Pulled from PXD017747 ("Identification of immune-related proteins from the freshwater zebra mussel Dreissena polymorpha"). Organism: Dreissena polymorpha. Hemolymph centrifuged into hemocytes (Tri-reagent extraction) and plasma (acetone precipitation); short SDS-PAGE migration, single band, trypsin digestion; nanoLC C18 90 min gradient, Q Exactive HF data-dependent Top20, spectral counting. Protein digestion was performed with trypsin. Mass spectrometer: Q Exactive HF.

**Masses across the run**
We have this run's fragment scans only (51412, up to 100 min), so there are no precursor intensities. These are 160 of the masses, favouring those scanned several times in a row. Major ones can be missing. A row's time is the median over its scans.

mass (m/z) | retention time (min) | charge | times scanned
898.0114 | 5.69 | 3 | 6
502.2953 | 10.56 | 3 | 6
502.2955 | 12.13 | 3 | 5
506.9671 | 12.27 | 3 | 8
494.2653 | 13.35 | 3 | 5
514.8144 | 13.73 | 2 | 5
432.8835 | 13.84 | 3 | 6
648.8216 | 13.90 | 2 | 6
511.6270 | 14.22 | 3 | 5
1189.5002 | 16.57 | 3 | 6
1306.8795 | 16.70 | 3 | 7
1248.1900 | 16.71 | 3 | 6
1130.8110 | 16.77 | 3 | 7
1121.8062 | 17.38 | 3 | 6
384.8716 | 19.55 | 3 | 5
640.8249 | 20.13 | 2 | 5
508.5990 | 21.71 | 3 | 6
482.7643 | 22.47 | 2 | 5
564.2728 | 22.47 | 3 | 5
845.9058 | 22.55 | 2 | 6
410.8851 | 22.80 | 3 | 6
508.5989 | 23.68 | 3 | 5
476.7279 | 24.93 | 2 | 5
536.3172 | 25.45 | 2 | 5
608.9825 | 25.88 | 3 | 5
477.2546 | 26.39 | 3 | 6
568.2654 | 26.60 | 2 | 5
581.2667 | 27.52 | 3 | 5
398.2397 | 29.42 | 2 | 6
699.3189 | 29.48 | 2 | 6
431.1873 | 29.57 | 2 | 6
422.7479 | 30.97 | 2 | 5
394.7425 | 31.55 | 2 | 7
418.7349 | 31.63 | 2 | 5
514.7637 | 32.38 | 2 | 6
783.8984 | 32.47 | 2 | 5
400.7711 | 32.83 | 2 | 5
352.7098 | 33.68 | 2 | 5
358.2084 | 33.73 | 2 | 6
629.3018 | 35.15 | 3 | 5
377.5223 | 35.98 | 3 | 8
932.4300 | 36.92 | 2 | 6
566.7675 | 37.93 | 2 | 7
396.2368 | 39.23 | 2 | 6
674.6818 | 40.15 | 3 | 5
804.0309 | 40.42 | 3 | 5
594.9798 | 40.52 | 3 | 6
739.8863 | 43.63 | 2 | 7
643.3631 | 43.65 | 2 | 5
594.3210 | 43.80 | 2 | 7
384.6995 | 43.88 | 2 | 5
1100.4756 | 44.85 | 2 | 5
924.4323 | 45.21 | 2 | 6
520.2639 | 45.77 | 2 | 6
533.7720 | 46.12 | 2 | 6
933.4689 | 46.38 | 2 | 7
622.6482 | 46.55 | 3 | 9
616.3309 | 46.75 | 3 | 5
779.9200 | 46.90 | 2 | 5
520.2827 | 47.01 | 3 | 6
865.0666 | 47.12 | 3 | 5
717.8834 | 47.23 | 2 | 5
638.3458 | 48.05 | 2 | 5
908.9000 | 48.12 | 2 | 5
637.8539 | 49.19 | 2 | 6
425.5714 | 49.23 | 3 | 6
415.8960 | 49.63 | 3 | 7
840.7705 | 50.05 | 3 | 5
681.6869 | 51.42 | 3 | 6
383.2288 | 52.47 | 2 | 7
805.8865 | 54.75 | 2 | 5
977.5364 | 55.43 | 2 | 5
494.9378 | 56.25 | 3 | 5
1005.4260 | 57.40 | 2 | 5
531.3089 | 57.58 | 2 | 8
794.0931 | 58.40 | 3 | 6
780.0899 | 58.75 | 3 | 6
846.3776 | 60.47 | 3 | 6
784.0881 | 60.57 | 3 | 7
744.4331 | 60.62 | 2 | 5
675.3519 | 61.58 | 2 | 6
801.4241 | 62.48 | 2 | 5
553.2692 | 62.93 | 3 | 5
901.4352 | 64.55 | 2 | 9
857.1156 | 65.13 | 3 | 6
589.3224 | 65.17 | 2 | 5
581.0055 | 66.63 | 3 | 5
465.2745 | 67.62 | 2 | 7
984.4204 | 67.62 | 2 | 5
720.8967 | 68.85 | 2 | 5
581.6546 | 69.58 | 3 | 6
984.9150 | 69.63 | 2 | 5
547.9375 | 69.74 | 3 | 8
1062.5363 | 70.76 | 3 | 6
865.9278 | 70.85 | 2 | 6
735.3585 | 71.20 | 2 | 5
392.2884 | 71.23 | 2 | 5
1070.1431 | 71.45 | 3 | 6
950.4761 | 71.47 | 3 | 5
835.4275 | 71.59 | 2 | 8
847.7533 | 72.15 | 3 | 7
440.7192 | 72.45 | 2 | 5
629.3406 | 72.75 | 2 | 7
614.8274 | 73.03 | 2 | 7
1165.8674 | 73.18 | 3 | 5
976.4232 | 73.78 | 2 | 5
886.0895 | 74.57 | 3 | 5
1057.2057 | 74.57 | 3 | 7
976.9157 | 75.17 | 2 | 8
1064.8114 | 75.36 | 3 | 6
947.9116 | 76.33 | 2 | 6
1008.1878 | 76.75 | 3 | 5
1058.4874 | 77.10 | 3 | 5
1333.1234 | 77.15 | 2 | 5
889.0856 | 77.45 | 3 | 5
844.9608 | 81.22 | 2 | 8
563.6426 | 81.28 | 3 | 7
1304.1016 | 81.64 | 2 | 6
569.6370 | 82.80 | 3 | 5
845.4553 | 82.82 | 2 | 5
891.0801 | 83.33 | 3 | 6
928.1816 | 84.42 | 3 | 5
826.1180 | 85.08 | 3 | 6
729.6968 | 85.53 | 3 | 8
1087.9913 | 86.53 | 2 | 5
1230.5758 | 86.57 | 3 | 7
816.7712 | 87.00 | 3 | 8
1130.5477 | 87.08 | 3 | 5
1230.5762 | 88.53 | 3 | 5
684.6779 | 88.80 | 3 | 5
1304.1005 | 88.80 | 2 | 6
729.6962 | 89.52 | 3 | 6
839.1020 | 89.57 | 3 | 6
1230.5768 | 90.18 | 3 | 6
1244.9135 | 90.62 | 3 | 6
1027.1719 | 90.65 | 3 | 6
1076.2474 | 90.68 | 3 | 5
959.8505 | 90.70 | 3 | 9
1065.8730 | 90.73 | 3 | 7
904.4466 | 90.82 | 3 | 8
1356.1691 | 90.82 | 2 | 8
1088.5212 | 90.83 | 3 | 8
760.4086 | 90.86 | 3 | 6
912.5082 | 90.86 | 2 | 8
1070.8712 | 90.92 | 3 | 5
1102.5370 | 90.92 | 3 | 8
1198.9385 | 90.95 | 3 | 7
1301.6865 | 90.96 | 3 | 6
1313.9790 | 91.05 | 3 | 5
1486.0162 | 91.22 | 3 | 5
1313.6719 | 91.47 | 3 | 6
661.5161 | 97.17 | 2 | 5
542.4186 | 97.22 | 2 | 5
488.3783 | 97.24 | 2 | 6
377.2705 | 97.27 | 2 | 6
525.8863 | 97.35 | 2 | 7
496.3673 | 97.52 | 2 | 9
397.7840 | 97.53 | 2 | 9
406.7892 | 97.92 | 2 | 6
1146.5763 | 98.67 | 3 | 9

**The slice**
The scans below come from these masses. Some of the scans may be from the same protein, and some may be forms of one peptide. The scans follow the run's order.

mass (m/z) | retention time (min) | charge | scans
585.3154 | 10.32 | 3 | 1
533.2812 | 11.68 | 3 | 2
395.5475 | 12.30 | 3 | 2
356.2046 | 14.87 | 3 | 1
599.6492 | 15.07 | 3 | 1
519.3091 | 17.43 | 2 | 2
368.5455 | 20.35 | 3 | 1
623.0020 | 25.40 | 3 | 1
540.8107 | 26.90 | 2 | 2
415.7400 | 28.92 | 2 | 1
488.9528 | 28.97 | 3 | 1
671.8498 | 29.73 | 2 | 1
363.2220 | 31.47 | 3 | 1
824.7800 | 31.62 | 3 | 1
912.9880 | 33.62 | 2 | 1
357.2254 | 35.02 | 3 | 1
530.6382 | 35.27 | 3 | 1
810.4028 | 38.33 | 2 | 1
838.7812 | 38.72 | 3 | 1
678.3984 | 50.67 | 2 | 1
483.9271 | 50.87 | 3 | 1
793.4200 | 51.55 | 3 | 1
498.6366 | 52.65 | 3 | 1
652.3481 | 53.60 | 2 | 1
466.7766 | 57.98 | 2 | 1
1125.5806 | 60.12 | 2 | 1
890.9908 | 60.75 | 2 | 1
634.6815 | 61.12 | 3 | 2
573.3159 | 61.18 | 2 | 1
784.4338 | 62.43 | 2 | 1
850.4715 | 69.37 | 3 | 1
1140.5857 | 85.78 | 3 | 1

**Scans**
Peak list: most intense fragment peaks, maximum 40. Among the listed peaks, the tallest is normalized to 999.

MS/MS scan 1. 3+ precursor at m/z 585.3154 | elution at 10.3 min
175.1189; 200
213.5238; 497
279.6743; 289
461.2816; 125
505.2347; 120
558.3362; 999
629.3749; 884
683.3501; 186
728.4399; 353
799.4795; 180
Peak labels: 175.1189 is y1, 279.6743 is y5++, 461.2816 is y4, 505.2347 is b10-NH3++, 558.3362 is y5, 629.3749 is y6, 683.3501 is b6, 728.4399 is y7, 799.4795 is y8
Peptide: KRPADDQGSAVAPSAKR
Est. probability: 90%
Other possibilities: none
Protein: FHA domain-containing protein (DPMN_065973, A0A9D3YWY0)

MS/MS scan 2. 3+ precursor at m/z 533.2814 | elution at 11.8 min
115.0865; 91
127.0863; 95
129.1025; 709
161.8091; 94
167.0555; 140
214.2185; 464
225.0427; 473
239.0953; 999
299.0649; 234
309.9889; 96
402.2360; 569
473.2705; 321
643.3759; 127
Compared with scan 1, this peptide measures about 156.10 Da lighter. Moved by the same mass: scan 1's y5 to 402.2360 (y4 here), y6 to 473.2705 (y5 here), y8 to 643.3759 (y7 here).
Peak labels: 129.1025 is y1-H2O, 402.2360 is y4, 473.2705 is y5, 643.3759 is y7
Peptide: KRPADDQGSAVAPSAK
Est. probability: 60%
Other possibilities: none
Protein: FHA domain-containing protein (DPMN_065973, A0A9D3YWY0), if the peptide is right

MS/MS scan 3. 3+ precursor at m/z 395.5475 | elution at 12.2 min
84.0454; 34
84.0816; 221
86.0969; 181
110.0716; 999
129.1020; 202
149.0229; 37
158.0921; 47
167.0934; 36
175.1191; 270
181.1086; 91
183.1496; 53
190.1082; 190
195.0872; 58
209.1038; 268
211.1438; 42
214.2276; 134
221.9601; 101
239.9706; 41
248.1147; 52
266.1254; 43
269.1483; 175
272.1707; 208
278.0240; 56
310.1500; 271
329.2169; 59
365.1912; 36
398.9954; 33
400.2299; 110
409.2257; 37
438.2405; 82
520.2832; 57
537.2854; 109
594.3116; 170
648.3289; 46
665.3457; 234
Peak labels: 84.0454 is imm. Q-NH3, 86.0969 is imm. L/I, 110.0716 is imm. H, 158.0921 is y1-NH3, 167.0934 is int. GH-CO, 175.1191 is y1, 181.1086 is a2, 183.1496 is int. PL-CO, 195.0872 is int. GH, 209.1038 is b2, 211.1438 is int. PL, 266.1254 is int. HQ, 269.1483 is y4++, 272.1707 is y2, 310.1500 is b3, 400.2299 is y3, 438.2405 is y8++, 520.2832 is b5, 537.2854 is y4, 594.3116 is y5, 648.3289 is y6-NH3, 665.3457 is y6
Peptide: HATPLAGHQPR
Est. probability: 99%
Other possibilities: none
Protein: FHA domain-containing protein (DPMN_065973, A0A9D3YWY0)

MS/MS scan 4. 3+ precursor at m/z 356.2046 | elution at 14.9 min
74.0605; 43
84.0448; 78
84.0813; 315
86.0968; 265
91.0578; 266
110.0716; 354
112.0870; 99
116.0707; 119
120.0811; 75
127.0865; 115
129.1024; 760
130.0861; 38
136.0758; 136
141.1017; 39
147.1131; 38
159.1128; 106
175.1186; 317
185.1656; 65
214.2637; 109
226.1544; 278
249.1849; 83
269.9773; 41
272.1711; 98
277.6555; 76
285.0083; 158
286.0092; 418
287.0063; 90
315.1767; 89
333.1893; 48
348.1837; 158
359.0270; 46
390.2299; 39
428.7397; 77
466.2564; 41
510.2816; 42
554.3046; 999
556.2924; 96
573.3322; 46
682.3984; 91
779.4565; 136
Peak labels: 74.0605 is imm. T, 84.0813 is imm. K-NH3, 112.0870 is imm. R-NH3, 159.1128 is a2, 175.1186 is y1, 272.1711 is y2, 277.6555 is y5++, 333.1893 is y6-NH3++, 390.2299 is y7++, 554.3046 is y5, 682.3984 is y6, 779.4565 is y7
Peptide: VSTPKPANPR
Est. probability: 99%
Other possibilities: none
Protein: FHA domain-containing protein (DPMN_065973, A0A9D3YWY0)

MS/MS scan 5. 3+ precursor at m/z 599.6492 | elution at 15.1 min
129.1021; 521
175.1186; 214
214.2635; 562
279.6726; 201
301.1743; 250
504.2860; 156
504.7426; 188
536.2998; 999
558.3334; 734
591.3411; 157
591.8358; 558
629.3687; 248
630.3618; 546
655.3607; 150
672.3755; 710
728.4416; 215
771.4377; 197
Peak labels: -
Peptide: no peptide assigned

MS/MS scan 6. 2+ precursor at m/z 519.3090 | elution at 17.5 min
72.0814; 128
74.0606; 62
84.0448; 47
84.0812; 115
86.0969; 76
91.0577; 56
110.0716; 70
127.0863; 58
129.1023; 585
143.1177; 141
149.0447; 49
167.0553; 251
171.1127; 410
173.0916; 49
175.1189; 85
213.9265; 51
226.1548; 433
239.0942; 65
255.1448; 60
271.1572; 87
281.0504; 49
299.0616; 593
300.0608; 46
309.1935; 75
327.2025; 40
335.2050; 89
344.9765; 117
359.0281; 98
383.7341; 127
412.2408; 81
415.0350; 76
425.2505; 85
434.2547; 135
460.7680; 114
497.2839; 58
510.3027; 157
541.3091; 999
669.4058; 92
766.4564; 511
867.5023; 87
Peak labels: 72.0814 is imm. V, 74.0606 is imm. T, 84.0812 is imm. K-NH3, 143.1177 is a2, 171.1127 is b2, 173.0916 is int. AT, 175.1189 is y1, 226.1548 is int. PK, 255.1448 is y2-NH3, 271.1572 is y5++, 309.1935 is int. TPK-H2O, 327.2025 is int. TPK, 335.2050 is y6++, 425.2505 is y8-H2O++, 434.2547 is y8++, 460.7680 is y9-H2O++, 510.3027 is precursor-H2O++, 541.3091 is y5, 669.4058 is y6, 766.4564 is b8, 867.5023 is y8
Peptide: VATPKPATPR
Est. probability: 99%
Other possibilities: none
Protein: FHA domain-containing protein (DPMN_065973, A0A9D3YWY0)

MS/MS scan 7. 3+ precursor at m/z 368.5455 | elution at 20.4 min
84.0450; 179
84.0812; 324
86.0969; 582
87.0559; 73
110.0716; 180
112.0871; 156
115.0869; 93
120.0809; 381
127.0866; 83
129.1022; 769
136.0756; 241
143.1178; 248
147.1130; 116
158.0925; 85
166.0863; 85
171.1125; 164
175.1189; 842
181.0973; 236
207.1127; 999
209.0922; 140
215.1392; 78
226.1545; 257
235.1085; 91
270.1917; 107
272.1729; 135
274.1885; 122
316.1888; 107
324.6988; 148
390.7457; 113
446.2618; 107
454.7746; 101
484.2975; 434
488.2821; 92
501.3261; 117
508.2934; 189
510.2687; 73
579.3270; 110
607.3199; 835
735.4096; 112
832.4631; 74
Peak labels: 84.0812 is imm. K-NH3, 112.0871 is imm. R-NH3, 136.0756 is imm. Y, 143.1178 is a2, 158.0925 is y1-NH3, 171.1125 is b2, 175.1189 is y1, 510.2687 is y4, 607.3199 is y5, 735.4096 is y6, 832.4631 is y7
Peptide: VATPKPATYR
Est. probability: 99%
Other possibilities: none
Protein: FHA domain-containing protein (DPMN_065973, A0A9D3YWY0)

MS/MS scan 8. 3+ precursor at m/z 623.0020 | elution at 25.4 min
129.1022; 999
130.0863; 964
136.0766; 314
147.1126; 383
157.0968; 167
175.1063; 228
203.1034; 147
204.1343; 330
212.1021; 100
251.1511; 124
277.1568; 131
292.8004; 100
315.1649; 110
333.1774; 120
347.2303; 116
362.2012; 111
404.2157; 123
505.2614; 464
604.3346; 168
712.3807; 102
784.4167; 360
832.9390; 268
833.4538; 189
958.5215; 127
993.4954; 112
Peak labels: 129.1022 is y1-H2O, 130.0863 is y1-NH3, 147.1126 is y1, 175.1063 is a2, 203.1034 is b2, 204.1343 is y2, 315.1649 is y3-H2O, 333.1774 is y3, 404.2157 is y4, 505.2614 is y5, 604.3346 is y6, 784.4167 is y15++, 832.9390 is y16++, 958.5215 is y10
Peptide: TTPPKQQQSGPLVTAEGK
Est. probability: 99%
Other possibilities: none
Protein: FHA domain-containing protein (DPMN_065973, A0A9D3YWY0)

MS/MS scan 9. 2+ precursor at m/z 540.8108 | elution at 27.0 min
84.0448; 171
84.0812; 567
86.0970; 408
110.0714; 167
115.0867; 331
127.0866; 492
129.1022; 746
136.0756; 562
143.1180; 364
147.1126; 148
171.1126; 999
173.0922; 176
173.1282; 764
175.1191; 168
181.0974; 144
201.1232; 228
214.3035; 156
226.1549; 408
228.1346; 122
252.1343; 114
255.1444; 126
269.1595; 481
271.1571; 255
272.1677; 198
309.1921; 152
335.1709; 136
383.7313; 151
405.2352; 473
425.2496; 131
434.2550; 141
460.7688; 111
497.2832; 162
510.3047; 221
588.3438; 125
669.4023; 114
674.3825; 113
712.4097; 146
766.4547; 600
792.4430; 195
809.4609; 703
Peak labels: -
Peptide: unknown

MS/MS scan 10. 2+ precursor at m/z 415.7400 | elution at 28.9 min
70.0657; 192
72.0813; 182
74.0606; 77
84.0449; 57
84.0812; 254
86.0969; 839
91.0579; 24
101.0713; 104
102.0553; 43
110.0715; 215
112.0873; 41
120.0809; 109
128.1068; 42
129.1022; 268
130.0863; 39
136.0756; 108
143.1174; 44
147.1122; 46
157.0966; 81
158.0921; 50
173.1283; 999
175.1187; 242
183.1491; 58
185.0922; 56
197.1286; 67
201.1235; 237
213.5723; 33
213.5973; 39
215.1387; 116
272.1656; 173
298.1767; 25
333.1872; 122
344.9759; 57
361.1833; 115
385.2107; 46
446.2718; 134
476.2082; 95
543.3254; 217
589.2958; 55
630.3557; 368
Peak labels: 70.0657 is imm. P, 72.0813 is imm. V, 74.0606 is a1, 86.0969 is imm. L/I, 112.0873 is imm. R-NH3, 157.0966 is int. SP-CO, 158.0921 is y1-NH3, 173.1283 is a2, 175.1187 is y1, 185.0922 is int. SP, 201.1235 is b2, 272.1656 is y5++, 298.1767 is int. SPL, 333.1872 is y3, 385.2107 is b4, 446.2718 is y4, 543.3254 is y5, 630.3557 is y6
Peptide: TVSPLSAR
Est. probability: 99%
Other possibilities: none
Protein: FHA domain-containing protein (DPMN_065973, A0A9D3YWY0)

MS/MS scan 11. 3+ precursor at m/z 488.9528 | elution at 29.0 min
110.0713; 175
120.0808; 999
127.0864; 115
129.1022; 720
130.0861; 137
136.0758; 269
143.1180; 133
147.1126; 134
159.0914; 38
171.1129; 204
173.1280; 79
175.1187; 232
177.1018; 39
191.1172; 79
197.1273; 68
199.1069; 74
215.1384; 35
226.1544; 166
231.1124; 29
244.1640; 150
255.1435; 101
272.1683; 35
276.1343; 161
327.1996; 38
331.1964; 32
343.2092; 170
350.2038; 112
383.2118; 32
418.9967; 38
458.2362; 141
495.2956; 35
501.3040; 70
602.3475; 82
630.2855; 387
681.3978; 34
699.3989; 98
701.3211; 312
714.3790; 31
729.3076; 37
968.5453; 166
Peak labels: 129.1022 is y1-H2O, 130.0861 is y1-NH3, 143.1180 is a2, 147.1126 is y1, 171.1129 is b2, 226.1544 is y2-H2O, 244.1640 is y2, 327.1996 is int. TPK, 331.1964 is y3, 350.2038 is y7++, 501.3040 is y5, 602.3475 is y6, 681.3978 is y7-H2O, 699.3989 is y7, 968.5453 is y10
Peptide: VATPKPATPTVASPK
Est. probability: 99%
Other possibilities: none
Protein: FHA domain-containing protein (DPMN_065973, A0A9D3YWY0)

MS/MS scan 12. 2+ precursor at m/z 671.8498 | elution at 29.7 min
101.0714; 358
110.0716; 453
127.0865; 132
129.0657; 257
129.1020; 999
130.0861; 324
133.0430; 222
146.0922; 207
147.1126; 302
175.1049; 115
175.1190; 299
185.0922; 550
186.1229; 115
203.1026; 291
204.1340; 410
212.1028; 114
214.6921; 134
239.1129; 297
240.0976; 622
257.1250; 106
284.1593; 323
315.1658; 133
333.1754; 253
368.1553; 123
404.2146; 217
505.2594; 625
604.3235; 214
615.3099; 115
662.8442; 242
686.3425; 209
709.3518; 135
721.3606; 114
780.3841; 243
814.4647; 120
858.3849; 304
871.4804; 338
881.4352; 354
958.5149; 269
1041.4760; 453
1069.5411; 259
Against scan 8, this peptide measures about 524.30 Da lighter. Recurring here: scan 8's y1, y2, y3, y4, y5, y6 and y10.
Peak labels: 101.0714 is a1, 129.1020 is y1-H2O, 130.0861 is y1-NH3, 147.1126 is y1, 186.1229 is y2-H2O, 204.1340 is y2, 239.1129 is b2-H2O, 240.0976 is b2-NH3, 257.1250 is b2, 315.1658 is y3-H2O, 333.1754 is y3, 368.1553 is b3-NH3, 404.2146 is y4, 505.2594 is y5, 604.3235 is y6, 662.8442 is precursor-H2O++, 721.3606 is b7-H2O, 814.4647 is y8, 871.4804 is y9, 958.5149 is y10, 1069.5411 is y11-NH3
Peptide: QQQSGPLVTAEGK
Est. probability: 99%
Other possibilities: none
Protein: FHA domain-containing protein (DPMN_065973, A0A9D3YWY0)

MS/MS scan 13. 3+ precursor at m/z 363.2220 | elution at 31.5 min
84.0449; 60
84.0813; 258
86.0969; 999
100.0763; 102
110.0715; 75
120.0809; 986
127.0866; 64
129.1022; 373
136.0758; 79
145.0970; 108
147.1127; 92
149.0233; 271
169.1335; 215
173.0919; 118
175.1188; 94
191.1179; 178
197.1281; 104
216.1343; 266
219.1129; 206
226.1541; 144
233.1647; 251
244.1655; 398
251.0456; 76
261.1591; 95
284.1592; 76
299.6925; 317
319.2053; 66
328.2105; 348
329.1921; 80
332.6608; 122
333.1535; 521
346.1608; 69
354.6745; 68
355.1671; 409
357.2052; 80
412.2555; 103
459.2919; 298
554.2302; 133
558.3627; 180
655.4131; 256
Peak labels: 84.0813 is imm. K-NH3, 86.0969 is imm. L/I, 120.0809 is imm. F, 129.1022 is y1-H2O, 145.0970 is int. AT-CO, 147.1127 is y1, 169.1335 is int. PV-CO, 173.0919 is int. AT, 191.1179 is int. FA-CO, 197.1281 is int. PV, 216.1343 is int. SK, 219.1129 is int. FA, 226.1541 is y2-H2O, 233.1647 is a2, 244.1655 is y2, 261.1591 is b2, 284.1592 is int. PVS, 319.2053 is y6-H2O++, 328.2105 is y6++, 412.2555 is int. PVSK, 459.2919 is y4, 558.3627 is y5, 655.4131 is y6
Peptide: LFATPVSKPK
Est. probability: 99%
Other possibilities: none
Protein: FHA domain-containing protein (DPMN_065973, A0A9D3YWY0)

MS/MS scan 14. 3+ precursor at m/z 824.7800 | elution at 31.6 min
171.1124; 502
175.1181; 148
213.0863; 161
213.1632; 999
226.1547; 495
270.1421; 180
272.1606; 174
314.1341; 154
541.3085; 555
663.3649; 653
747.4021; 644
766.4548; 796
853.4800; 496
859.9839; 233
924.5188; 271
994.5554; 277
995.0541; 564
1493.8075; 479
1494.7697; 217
Peak labels: 171.1124 is b2, 175.1181 is y1, 213.0863 is int. PD, 226.1547 is int. PK, 270.1421 is int. ATP, 272.1606 is b3, 314.1341 is int. TPD, 541.3085 is y5, 663.3649 is y13++, 747.4021 is y15++, 766.4548 is y7, 853.4800 is y8, 859.9839 is y17++, 924.5188 is y9, 994.5554 is y20++, 995.0541 is y20++ M+1, 1493.8075 is y15
Peptide: VATPDPATPKPASTNVASPKPATPR isolated at M+1
Est. probability: 90%
Other possibilities: none
Protein: FHA domain-containing protein (DPMN_065973, A0A9D3YWY0)

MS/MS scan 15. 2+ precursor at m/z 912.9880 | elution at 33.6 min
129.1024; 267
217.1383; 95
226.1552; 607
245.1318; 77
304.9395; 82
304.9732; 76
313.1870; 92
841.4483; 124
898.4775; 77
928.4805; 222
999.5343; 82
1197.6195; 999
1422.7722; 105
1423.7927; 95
Peak labels: 217.1383 is a2, 226.1552 is int. PK, 245.1318 is b2, 313.1870 is int. SPK, 841.4483 is y9, 928.4805 is y10, 999.5343 is y11, 1197.6195 is y13, 1422.7722 is y15
Peptide: MLASPKPTASPASPSGVAR
Est. probability: 90%
Other possibilities: none
Protein: FHA domain-containing protein (DPMN_065973, A0A9D3YWY0)

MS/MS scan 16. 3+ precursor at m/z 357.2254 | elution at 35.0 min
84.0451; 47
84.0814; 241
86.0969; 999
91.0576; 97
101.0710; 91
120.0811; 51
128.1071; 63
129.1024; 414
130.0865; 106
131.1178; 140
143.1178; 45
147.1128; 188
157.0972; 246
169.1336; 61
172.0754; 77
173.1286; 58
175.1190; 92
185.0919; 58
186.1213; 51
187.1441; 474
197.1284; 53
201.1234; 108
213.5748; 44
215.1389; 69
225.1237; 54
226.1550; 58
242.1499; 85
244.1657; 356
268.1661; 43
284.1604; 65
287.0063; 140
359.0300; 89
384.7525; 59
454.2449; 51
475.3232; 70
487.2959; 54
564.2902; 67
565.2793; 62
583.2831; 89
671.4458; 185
Peak labels: 84.0814 is imm. K-NH3, 86.0969 is imm. L/I, 129.1024 is y1-H2O, 130.0865 is y1-NH3, 147.1128 is y1, 157.0972 is int. SP-CO, 173.1286 is int. LS-CO, 185.0919 is int. SP, 187.1441 is a2, 197.1284 is b2-H2O, 201.1234 is int. LS, 215.1389 is b2, 284.1604 is b3-H2O, 384.7525 is y7++, 475.3232 is y4, 671.4458 is y6
Peptide: TLSPPVSLKK
Est. probability: 99%
Other possibilities: none
Protein: FHA domain-containing protein (DPMN_065973, A0A9D3YWY0)

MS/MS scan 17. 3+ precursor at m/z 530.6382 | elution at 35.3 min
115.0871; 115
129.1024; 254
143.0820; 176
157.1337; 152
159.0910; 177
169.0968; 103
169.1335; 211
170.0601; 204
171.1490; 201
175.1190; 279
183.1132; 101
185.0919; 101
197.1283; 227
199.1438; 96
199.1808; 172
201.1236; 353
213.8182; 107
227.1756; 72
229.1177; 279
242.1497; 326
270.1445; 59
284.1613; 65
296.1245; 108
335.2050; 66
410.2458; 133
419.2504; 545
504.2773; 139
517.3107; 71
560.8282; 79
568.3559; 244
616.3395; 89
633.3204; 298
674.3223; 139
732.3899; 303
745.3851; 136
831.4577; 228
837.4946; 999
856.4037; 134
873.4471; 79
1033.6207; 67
Peak labels: 115.0871 is a2, 143.0820 is b2, 169.0968 is int. PA, 169.1335 is int. PV-CO, 171.1490 is int. VV-CO, 175.1190 is y1, 185.0919 is int. SP, 197.1283 is int. PV, 199.1438 is int. VV, 201.1236 is int. VE-CO, 229.1177 is int. VE, 242.1497 is b3, 270.1445 is int. PAT, 284.1613 is int. SPV, 335.2050 is y6++, 410.2458 is y8-H2O++, 419.2504 is y8++, 517.3107 is y10++, 560.8282 is y11++, 568.3559 is y5, 616.3395 is y12-H2O++, 837.4946 is y8, 1033.6207 is y10
Peptide: AAVVESPVPATPKPAR
Est. probability: 99%
Other possibilities: none
Protein: FHA domain-containing protein (DPMN_065973, A0A9D3YWY0)

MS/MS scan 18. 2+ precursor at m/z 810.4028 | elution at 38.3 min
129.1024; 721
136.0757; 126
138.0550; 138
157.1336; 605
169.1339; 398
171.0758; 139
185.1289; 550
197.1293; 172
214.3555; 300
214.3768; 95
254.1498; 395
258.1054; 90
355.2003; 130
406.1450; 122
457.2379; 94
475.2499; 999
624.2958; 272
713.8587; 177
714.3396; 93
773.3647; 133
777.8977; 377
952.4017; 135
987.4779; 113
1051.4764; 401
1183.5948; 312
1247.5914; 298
Peak labels: 129.1024 is y1-H2O, 157.1336 is a2, 169.1339 is int. PV-CO, 185.1289 is b2, 197.1293 is int. PV, 254.1498 is b3-H2O, 355.2003 is b4-H2O, 457.2379 is y5-H2O, 475.2499 is y5, 624.2958 is y12++, 952.4017 is y9, 987.4779 is y10-CH4SO, 1051.4764 is y10, 1183.5948 is y12-CH4SO, 1247.5914 is y12
Peptide: ALSTPVVDM(ox)SQPGSSK
Est. probability: 90%
Other possibilities: none
Protein: FHA domain-containing protein (DPMN_065973, A0A9D3YWY0)

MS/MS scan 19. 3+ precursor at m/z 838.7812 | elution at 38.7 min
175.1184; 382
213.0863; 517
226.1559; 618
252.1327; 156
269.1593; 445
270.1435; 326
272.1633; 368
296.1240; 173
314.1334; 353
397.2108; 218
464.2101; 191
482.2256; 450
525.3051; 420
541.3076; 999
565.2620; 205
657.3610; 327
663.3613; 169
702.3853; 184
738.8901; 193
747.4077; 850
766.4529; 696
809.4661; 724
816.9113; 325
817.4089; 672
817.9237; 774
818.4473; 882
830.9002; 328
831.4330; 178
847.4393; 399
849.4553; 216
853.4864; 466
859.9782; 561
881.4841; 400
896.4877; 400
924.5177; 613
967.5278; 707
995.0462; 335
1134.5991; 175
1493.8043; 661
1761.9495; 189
Peak labels: 175.1184 is y1, 252.1327 is int. ATP-H2O, 270.1435 is int. ATP, 272.1633 is b3, 296.1240 is int. TPD-H2O, 314.1334 is int. TPD, 482.2256 is int. PDPAT, 541.3076 is y5, 663.3613 is y13++, 738.8901 is y15-NH3++, 747.4077 is y15++, 766.4529 is y7, 831.4330 is b17++, 853.4864 is y8, 881.4841 is y17++, 924.5177 is y9, 967.5278 is y19++, 1493.8043 is y15, 1761.9495 is y17
Peptide: VATPDPATPK(carb)PASTNVASPKPATPR
Est. probability: 40%
Other possibilities: none
Protein: FHA domain-containing protein (DPMN_065973, A0A9D3YWY0), if the peptide is right

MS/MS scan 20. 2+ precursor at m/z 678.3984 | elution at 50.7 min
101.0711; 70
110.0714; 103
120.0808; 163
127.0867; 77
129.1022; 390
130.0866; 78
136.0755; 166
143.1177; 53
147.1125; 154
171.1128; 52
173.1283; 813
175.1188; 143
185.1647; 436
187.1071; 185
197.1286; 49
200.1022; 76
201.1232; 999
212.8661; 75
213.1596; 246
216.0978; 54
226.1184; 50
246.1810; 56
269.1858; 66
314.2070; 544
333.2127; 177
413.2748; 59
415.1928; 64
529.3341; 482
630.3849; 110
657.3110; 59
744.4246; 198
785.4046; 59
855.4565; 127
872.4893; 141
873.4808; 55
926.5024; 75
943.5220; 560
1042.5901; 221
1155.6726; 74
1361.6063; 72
Peak labels: 101.0711 is imm. Q, 129.1022 is y1-H2O, 130.0866 is y1-NH3, 143.1177 is int. VA-CO, 147.1125 is y1, 171.1128 is int. VA, 173.1283 is a2, 185.1647 is int. LV-CO, 187.1071 is int. VS, 197.1286 is int. PV, 200.1022 is int. AQ, 201.1232 is b2, 213.1596 is int. LV, 216.0978 is int. NT, 246.1810 is y2, 314.2070 is b3, 333.2127 is y3, 413.2748 is b4, 415.1928 is int. AQNT, 529.3341 is y5, 630.3849 is y6, 744.4246 is y7, 855.4565 is y8-NH3, 872.4893 is y8, 926.5024 is y9-NH3, 943.5220 is y9, 1042.5901 is y10, 1155.6726 is y11
Peptide: SILVAQNTPVSVK
Est. probability: 99%
Other possibilities: none
Protein: FHA domain-containing protein (DPMN_065973, A0A9D3YWY0)

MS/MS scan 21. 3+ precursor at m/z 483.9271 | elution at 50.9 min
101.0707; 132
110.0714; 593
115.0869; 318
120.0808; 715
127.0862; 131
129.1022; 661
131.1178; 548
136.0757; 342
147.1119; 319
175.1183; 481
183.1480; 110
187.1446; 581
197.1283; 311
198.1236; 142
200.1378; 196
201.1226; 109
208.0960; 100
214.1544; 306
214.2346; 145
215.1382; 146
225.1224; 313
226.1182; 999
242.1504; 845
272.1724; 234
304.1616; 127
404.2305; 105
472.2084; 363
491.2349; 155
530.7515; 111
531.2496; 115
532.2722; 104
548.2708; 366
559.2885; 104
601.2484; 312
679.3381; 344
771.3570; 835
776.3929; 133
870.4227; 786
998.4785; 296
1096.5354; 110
Peak labels: 101.0707 is imm. Q, 110.0714 is imm. H, 175.1183 is y1, 198.1236 is int. PQ-CO, 214.1544 is a2, 225.1224 is b2-NH3, 226.1182 is int. PQ, 242.1504 is b2, 472.2084 is y3, 491.2349 is y8-NH3++, 548.2708 is y9++, 601.2484 is y4, 771.3570 is y6, 870.4227 is y7, 998.4785 is y8
Peptide: IQLPQVGLEHC(cam)R
Est. probability: 99%
Other possibilities: none
Protein: FHA domain-containing protein (DPMN_065973, A0A9D3YWY0)

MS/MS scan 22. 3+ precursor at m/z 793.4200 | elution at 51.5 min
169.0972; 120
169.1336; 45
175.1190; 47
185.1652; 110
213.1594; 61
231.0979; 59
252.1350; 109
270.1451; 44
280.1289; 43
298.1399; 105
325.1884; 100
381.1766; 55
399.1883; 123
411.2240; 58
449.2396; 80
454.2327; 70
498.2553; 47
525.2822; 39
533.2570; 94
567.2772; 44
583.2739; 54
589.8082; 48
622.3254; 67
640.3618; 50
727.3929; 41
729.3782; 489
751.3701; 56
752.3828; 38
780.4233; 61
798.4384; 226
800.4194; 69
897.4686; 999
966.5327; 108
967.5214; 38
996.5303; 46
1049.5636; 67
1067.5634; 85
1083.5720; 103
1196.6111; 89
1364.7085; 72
Peak labels: 169.0972 is int. AP, 231.0979 is int. TE, 252.1350 is int. PAT-H2O, 270.1451 is int. PAT, 280.1289 is int. PEA-H2O, 298.1399 is int. PEA, 325.1884 is int. PVQ, 399.1883 is int. TPEA, 411.2240 is int. PEAI, 449.2396 is y8++, 454.2327 is int. PVQE, 498.2553 is int. PEAIS, 525.2822 is b11-H2O++, 533.2570 is y4, 583.2739 is int. PVQEE, 589.8082 is b12-H2O++, 640.3618 is b6, 727.3929 is b7, 729.3782 is y6, 780.4233 is b8-H2O, 798.4384 is b8, 800.4194 is y7, 897.4686 is y8, 966.5327 is b10, 996.5303 is y9, 1049.5636 is b11-H2O, 1067.5634 is b11, 1083.5720 is y10, 1196.6111 is b12, 1364.7085 is b14-H2O
Peptide: KTPEAISAPATEVSVPAPVQEEK
Est. probability: 99%
Other possibilities: none
Protein: FHA domain-containing protein (DPMN_065973, A0A9D3YWY0)

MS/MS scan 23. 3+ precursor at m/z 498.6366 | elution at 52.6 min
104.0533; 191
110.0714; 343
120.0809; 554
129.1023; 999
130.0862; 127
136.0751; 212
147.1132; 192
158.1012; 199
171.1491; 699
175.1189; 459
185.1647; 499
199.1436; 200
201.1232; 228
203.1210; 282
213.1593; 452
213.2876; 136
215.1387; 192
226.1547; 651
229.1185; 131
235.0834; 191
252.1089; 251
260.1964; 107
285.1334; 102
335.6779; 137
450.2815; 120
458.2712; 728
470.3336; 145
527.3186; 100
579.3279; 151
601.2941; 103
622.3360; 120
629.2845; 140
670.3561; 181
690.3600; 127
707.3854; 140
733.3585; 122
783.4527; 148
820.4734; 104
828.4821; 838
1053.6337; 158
Peak labels: 129.1023 is y1-H2O, 130.0862 is y1-NH3, 147.1132 is y1, 171.1491 is a2, 199.1436 is b2, 260.1964 is y2, 470.3336 is y4, 527.3186 is y10++, 828.4821 is y8, 1053.6337 is y10
Peptide: VVELPKPSSSPLLK
Est. probability: 90%
Other possibilities: none
Protein: FHA domain-containing protein (DPMN_065973, A0A9D3YWY0)

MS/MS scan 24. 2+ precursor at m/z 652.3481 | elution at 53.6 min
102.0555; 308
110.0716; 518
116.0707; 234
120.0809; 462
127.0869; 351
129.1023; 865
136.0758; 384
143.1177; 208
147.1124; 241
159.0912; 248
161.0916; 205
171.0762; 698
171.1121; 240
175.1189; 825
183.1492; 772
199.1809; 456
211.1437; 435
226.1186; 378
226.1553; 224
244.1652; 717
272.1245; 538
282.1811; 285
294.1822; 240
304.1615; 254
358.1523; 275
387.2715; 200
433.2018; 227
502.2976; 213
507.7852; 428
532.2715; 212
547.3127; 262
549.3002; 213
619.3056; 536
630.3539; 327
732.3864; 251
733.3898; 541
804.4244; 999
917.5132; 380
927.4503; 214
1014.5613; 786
Peak labels: 129.1023 is y1-H2O, 147.1124 is y1, 159.0912 is imm. W, 161.0916 is a2, 171.0762 is b2-H2O, 226.1553 is y2-H2O, 244.1652 is y2, 272.1245 is b3-H2O, 282.1811 is int. PLA, 507.7852 is y9++, 547.3127 is y5, 549.3002 is y10-H2O++, 733.3898 is y6, 804.4244 is y7, 917.5132 is y8, 1014.5613 is y9
Peptide: STTPLAWTTTPK
Est. probability: 99%
Other possibilities: none
Protein: FHA domain-containing protein (DPMN_065973, A0A9D3YWY0)

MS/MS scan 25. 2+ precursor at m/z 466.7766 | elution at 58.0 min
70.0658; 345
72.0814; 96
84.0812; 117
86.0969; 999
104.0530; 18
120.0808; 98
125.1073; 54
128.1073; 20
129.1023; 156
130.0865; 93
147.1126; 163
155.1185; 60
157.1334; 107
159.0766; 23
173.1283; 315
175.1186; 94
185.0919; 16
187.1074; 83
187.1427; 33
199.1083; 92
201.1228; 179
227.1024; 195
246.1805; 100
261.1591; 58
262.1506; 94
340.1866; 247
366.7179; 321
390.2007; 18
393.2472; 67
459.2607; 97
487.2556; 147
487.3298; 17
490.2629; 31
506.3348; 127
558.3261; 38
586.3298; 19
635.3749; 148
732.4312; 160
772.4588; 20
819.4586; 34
Peak labels: 70.0658 is imm. P, 72.0814 is imm. V, 84.0812 is imm. K-NH3, 86.0969 is imm. L/I, 120.0808 is imm. F, 129.1023 is y1-H2O, 130.0865 is y1-NH3, 147.1126 is y1, 173.1283 is a2, 185.0919 is int. SP, 199.1083 is int. PE-CO, 201.1228 is b2, 227.1024 is int. PE, 246.1805 is y2, 261.1591 is int. LF, 340.1866 is int. PEL, 366.7179 is y6++, 390.2007 is int. ELF, 393.2472 is y3, 487.2556 is int. PELF, 506.3348 is y4, 635.3749 is y5, 732.4312 is y6, 819.4586 is y7
Peptide: LSPELFVK
Est. probability: 99%
Other possibilities: none
Protein: FHA domain-containing protein (DPMN_065973, A0A9D3YWY0)

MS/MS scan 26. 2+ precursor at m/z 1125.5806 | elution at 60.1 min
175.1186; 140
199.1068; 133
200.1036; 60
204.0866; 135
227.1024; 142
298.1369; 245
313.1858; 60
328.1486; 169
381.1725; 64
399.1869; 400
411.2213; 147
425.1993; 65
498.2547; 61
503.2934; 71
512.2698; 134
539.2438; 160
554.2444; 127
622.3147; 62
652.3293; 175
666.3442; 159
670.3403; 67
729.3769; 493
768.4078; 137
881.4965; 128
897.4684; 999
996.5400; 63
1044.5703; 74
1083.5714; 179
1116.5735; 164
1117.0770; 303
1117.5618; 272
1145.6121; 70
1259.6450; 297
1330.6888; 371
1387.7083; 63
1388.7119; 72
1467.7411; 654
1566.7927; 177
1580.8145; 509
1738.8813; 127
Relative to scan 22, the neutral mass is about 128.09 Da lighter. Recurring here: that scan's y6, y8, y9 and y10. Moved by the same mass: that scan's b6 to 512.2698 (b5 here), b8 to 670.3403 (b7 here).
Peak labels: 199.1068 is b2, 227.1024 is int. PE, 298.1369 is int. PEA, 328.1486 is b3, 381.1725 is b4-H2O, 399.1869 is b4, 411.2213 is int. PEAI, 498.2547 is int. PEAIS, 512.2698 is b5, 622.3147 is int. PAPVQE, 652.3293 is b7-H2O, 670.3403 is b7, 729.3769 is y6, 897.4684 is y8, 996.5400 is y9, 1083.5714 is y10, 1116.5735 is precursor-H2O++, 1117.0770 is precursor-NH3++, 1580.8145 is y15, 1738.8813 is y17
Peptide: TPEAISAPATEVSVPAPVQEEK
Est. probability: 90%
Other possibilities: none
Protein: FHA domain-containing protein (DPMN_065973, A0A9D3YWY0)

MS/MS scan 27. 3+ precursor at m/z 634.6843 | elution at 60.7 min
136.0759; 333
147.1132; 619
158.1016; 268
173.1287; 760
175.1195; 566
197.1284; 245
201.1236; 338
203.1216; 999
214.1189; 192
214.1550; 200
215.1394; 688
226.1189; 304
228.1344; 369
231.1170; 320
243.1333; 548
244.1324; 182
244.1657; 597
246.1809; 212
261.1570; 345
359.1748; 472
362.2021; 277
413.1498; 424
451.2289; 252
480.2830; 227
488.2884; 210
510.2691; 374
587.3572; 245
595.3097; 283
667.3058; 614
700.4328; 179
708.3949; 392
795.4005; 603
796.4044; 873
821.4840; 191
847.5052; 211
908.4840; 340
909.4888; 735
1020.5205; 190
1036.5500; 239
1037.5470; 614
Peak labels: 147.1132 is y1, 215.1394 is a2, 243.1333 is b2, 244.1324 is y2-NH3, 261.1570 is y2, 488.2884 is y4, 587.3572 is y5, 700.4328 is y6, 847.5052 is y7
Peptide: LEVNENKEVFLVNLNK
Est. probability: 90%
Other possibilities: none
Protein: FHA domain-containing protein (DPMN_065973, A0A9D3YWY0)

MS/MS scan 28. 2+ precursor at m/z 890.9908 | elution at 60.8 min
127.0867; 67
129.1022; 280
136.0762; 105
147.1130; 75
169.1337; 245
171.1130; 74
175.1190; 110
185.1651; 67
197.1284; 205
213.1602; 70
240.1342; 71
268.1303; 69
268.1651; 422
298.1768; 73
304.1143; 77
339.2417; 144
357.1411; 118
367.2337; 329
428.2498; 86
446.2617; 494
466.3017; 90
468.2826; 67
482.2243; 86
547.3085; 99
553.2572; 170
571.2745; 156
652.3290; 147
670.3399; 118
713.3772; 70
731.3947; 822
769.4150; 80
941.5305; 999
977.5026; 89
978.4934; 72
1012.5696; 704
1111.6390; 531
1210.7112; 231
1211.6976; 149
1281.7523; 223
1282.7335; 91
Peak labels: 129.1022 is y1-H2O, 147.1130 is y1, 169.1337 is int. PV-CO, 171.1130 is int. VA, 197.1284 is int. PV, 268.1651 is int. PVA, 298.1768 is int. TPV, 304.1143 is b3, 367.2337 is int. PVAV, 428.2498 is y4-H2O, 446.2617 is y4, 466.3017 is int. PVAVV, 482.2243 is b5-H2O, 547.3085 is y5, 553.2572 is b6-H2O, 571.2745 is b6, 652.3290 is b7-H2O, 670.3399 is b7, 713.3772 is y7-H2O, 731.3947 is y7, 769.4150 is b8, 941.5305 is y9, 1012.5696 is y10, 1111.6390 is y11, 1210.7112 is y12, 1281.7523 is y13
Peptide: SDTPVAVVAPLPSTPTTK
Est. probability: 99%
Other possibilities: none
Protein: FHA domain-containing protein (DPMN_065973, A0A9D3YWY0)

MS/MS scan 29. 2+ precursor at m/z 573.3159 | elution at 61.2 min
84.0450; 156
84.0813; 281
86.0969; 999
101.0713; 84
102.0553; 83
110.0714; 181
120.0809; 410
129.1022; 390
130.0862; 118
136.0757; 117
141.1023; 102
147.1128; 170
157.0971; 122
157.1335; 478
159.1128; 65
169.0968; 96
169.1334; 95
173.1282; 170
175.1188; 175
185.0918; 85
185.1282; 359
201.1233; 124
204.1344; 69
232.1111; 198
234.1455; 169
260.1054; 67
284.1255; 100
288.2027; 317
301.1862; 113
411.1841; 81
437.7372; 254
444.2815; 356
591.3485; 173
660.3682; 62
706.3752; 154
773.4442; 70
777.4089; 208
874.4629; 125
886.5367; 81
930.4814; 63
Peak labels: 84.0813 is imm. K-NH3, 86.0969 is imm. L/I, 120.0809 is imm. F, 129.1022 is y1-H2O, 130.0862 is y1-NH3, 141.1023 is int. PA-CO, 147.1128 is y1, 157.0971 is int. SP-CO, 157.1335 is a2, 169.0968 is int. PA, 173.1282 is int. LS-CO, 185.0918 is int. SP, 185.1282 is b2, 201.1233 is int. LS, 234.1455 is y2, 284.1255 is int. PAD, 437.7372 is y8++, 444.2815 is y4, 591.3485 is y5, 706.3752 is y6, 777.4089 is y7, 874.4629 is y8
Peptide: ALSPADFPLSK
Est. probability: 99%
Other possibilities: none
Protein: FHA domain-containing protein (DPMN_065973, A0A9D3YWY0)

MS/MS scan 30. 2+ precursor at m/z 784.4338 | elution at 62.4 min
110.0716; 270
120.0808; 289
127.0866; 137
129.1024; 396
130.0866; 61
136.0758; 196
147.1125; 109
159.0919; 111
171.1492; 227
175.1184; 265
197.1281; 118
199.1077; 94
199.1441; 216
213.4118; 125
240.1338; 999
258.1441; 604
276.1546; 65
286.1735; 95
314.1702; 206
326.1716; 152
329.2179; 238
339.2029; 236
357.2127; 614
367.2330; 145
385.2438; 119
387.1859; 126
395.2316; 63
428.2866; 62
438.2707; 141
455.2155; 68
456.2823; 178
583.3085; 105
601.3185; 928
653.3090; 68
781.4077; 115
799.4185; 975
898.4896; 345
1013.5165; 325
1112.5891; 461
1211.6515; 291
Peak labels: 129.1024 is y1-H2O, 130.0866 is y1-NH3, 147.1125 is y1, 171.1492 is int. VV-CO, 197.1281 is int. VP, 199.1077 is int. PT, 199.1441 is int. VV, 240.1338 is b3-H2O, 258.1441 is b3, 276.1546 is y2, 286.1735 is int. SVV, 314.1702 is int. VVD, 326.1716 is int. PVE, 329.2179 is a4, 339.2029 is b4-H2O, 357.2127 is b4, 385.2438 is int. SVVV, 387.1859 is y3-H2O, 395.2316 is int. VPTP, 428.2866 is a5, 438.2707 is b5-H2O, 455.2155 is int. PVEE, 456.2823 is b5, 583.3085 is y5-H2O, 601.3185 is y5, 653.3090 is int. PTPVEE, 781.4077 is y7-H2O, 799.4185 is y7, 898.4896 is y8, 1013.5165 is y9, 1112.5891 is y10, 1211.6515 is y11
Peptide: ASVVVVDVPTPVEEK
Est. probability: 99%
Other possibilities: none
Protein: FHA domain-containing protein (DPMN_065973, A0A9D3YWY0)

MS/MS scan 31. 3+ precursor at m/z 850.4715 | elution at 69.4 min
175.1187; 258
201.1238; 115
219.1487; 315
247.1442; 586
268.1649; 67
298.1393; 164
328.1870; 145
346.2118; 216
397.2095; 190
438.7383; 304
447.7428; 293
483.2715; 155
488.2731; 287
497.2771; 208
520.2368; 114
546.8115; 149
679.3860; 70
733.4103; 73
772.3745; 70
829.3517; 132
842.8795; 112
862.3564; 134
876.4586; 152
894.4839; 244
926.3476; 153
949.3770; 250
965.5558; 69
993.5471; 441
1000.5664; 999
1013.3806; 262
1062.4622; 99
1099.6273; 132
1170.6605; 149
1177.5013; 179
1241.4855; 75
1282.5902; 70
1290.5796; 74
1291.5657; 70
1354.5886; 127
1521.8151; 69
Peak labels: 201.1238 is int. TV, 268.1649 is int. AVP, 328.1870 is int. VVE, 397.2095 is int. PAVE, 438.7383 is b9-H2O++, 447.7428 is b9++, 483.2715 is b5, 488.2731 is b10-H2O++, 497.2771 is b10++, 546.8115 is b11++, 679.3860 is b7, 733.4103 is y7, 876.4586 is b9-H2O, 894.4839 is b9, 965.5558 is a10, 993.5471 is b10, 1000.5664 is y10, 1099.6273 is y11, 1170.6605 is y12
Peptide: ARPASPVNTVVESAAVPAVESASVLK
Est. probability: 90%
Other possibilities: none
Protein: FHA domain-containing protein (DPMN_065973, A0A9D3YWY0)

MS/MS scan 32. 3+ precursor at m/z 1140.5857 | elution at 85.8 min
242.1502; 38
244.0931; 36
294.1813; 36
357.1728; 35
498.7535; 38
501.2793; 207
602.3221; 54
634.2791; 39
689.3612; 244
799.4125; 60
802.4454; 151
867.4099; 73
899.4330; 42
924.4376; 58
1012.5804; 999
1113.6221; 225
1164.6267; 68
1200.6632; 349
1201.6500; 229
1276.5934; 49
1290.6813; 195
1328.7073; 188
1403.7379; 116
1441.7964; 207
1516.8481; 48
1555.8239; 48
Peak labels: 242.1502 is int. LQ, 244.0931 is int. NE, 501.2793 is y5, 602.3221 is y6, 689.3612 is y7, 799.4125 is b7, 802.4454 is y8, 867.4099 is b16++, 1012.5804 is y10, 1113.6221 is y11, 1200.6632 is y12, 1276.5934 is b11, 1328.7073 is y13, 1441.7964 is y14
Peptide: NKTNNNINESFTGLADMLLQSTPIISTPASAR isolated at M+1
Est. probability: 90%
Other possibilities: none
Protein: FHA domain-containing protein (DPMN_065973, A0A9D3YWY0)

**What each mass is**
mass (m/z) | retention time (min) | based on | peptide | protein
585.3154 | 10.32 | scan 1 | KRPADDQGSAVAPSAKR | FHA domain-containing protein (A0A9D3YWY0)
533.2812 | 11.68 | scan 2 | KRPADDQGSAVAPSAK (uncertain) | FHA domain-containing protein (A0A9D3YWY0), if the peptide is right
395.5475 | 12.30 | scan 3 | HATPLAGHQPR | FHA domain-containing protein (A0A9D3YWY0)
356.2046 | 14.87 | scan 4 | VSTPKPANPR | FHA domain-containing protein (A0A9D3YWY0)
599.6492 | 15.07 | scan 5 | not assigned | -
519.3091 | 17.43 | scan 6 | VATPKPATPR | FHA domain-containing protein (A0A9D3YWY0)
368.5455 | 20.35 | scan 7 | VATPKPATYR | FHA domain-containing protein (A0A9D3YWY0)
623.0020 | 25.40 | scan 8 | TTPPKQQQSGPLVTAEGK | FHA domain-containing protein (A0A9D3YWY0)
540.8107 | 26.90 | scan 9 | not assigned | -
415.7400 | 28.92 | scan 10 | TVSPLSAR | FHA domain-containing protein (A0A9D3YWY0)
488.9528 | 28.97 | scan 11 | VATPKPATPTVASPK | FHA domain-containing protein (A0A9D3YWY0)
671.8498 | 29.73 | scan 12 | QQQSGPLVTAEGK | FHA domain-containing protein (A0A9D3YWY0)
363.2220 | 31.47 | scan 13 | LFATPVSKPK | FHA domain-containing protein (A0A9D3YWY0)
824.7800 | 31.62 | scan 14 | VATPDPATPKPASTNVASPKPATPR isolated at M+1 | FHA domain-containing protein (A0A9D3YWY0)
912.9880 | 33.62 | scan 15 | MLASPKPTASPASPSGVAR | FHA domain-containing protein (A0A9D3YWY0)
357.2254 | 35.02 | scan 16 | TLSPPVSLKK | FHA domain-containing protein (A0A9D3YWY0)
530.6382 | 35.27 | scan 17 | AAVVESPVPATPKPAR | FHA domain-containing protein (A0A9D3YWY0)
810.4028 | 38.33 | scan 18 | ALSTPVVDM(ox)SQPGSSK | FHA domain-containing protein (A0A9D3YWY0)
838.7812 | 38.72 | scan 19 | VATPDPATPK(carb)PASTNVASPKPATPR (only a guess) | FHA domain-containing protein (A0A9D3YWY0), if the peptide is right
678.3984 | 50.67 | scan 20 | SILVAQNTPVSVK | FHA domain-containing protein (A0A9D3YWY0)
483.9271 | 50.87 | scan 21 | IQLPQVGLEHC(cam)R | FHA domain-containing protein (A0A9D3YWY0)
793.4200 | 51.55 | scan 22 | KTPEAISAPATEVSVPAPVQEEK | FHA domain-containing protein (A0A9D3YWY0)
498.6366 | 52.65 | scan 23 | VVELPKPSSSPLLK | FHA domain-containing protein (A0A9D3YWY0)
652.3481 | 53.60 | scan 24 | STTPLAWTTTPK | FHA domain-containing protein (A0A9D3YWY0)
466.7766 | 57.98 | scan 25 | LSPELFVK | FHA domain-containing protein (A0A9D3YWY0)
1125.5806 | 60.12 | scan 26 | TPEAISAPATEVSVPAPVQEEK | FHA domain-containing protein (A0A9D3YWY0)
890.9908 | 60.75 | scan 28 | SDTPVAVVAPLPSTPTTK | FHA domain-containing protein (A0A9D3YWY0)
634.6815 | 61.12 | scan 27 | LEVNENKEVFLVNLNK | FHA domain-containing protein (A0A9D3YWY0)
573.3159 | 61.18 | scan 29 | ALSPADFPLSK | FHA domain-containing protein (A0A9D3YWY0)
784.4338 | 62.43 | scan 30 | ASVVVVDVPTPVEEK | FHA domain-containing protein (A0A9D3YWY0)
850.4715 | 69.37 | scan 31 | ARPASPVNTVVESAAVPAVESASVLK | FHA domain-containing protein (A0A9D3YWY0)
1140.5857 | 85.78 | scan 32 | NKTNNNINESFTGLADMLLQSTPIISTPASAR isolated at M+1 | FHA domain-containing protein (A0A9D3YWY0)

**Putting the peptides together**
- Scans 1, 3, 4, 6, 7, 8, 10, 11, 12, 13, 14, 15, 16, 17, 18, 20, 21, 22, 23, 24, 25, 26, 27, 28, 29, 30, 31 and 32: 28 peptides of FHA domain-containing protein (DPMN_065973, A0A9D3YWY0). These scans cover residues 38-65, 139-149, 159-171, 197-212, 260-284, 290-299, 365-374, 395-419, 444-455, 486-502, 511-518, 535-548, 643-660, 822-853, 856-881, 940-949, 982-999, 1163-1191, 1213-1220, 1225-1235, 1245-1260, 1356-1370 and 1414-1436 of its 1868 residues. Scans 2 and 19 may belong here too.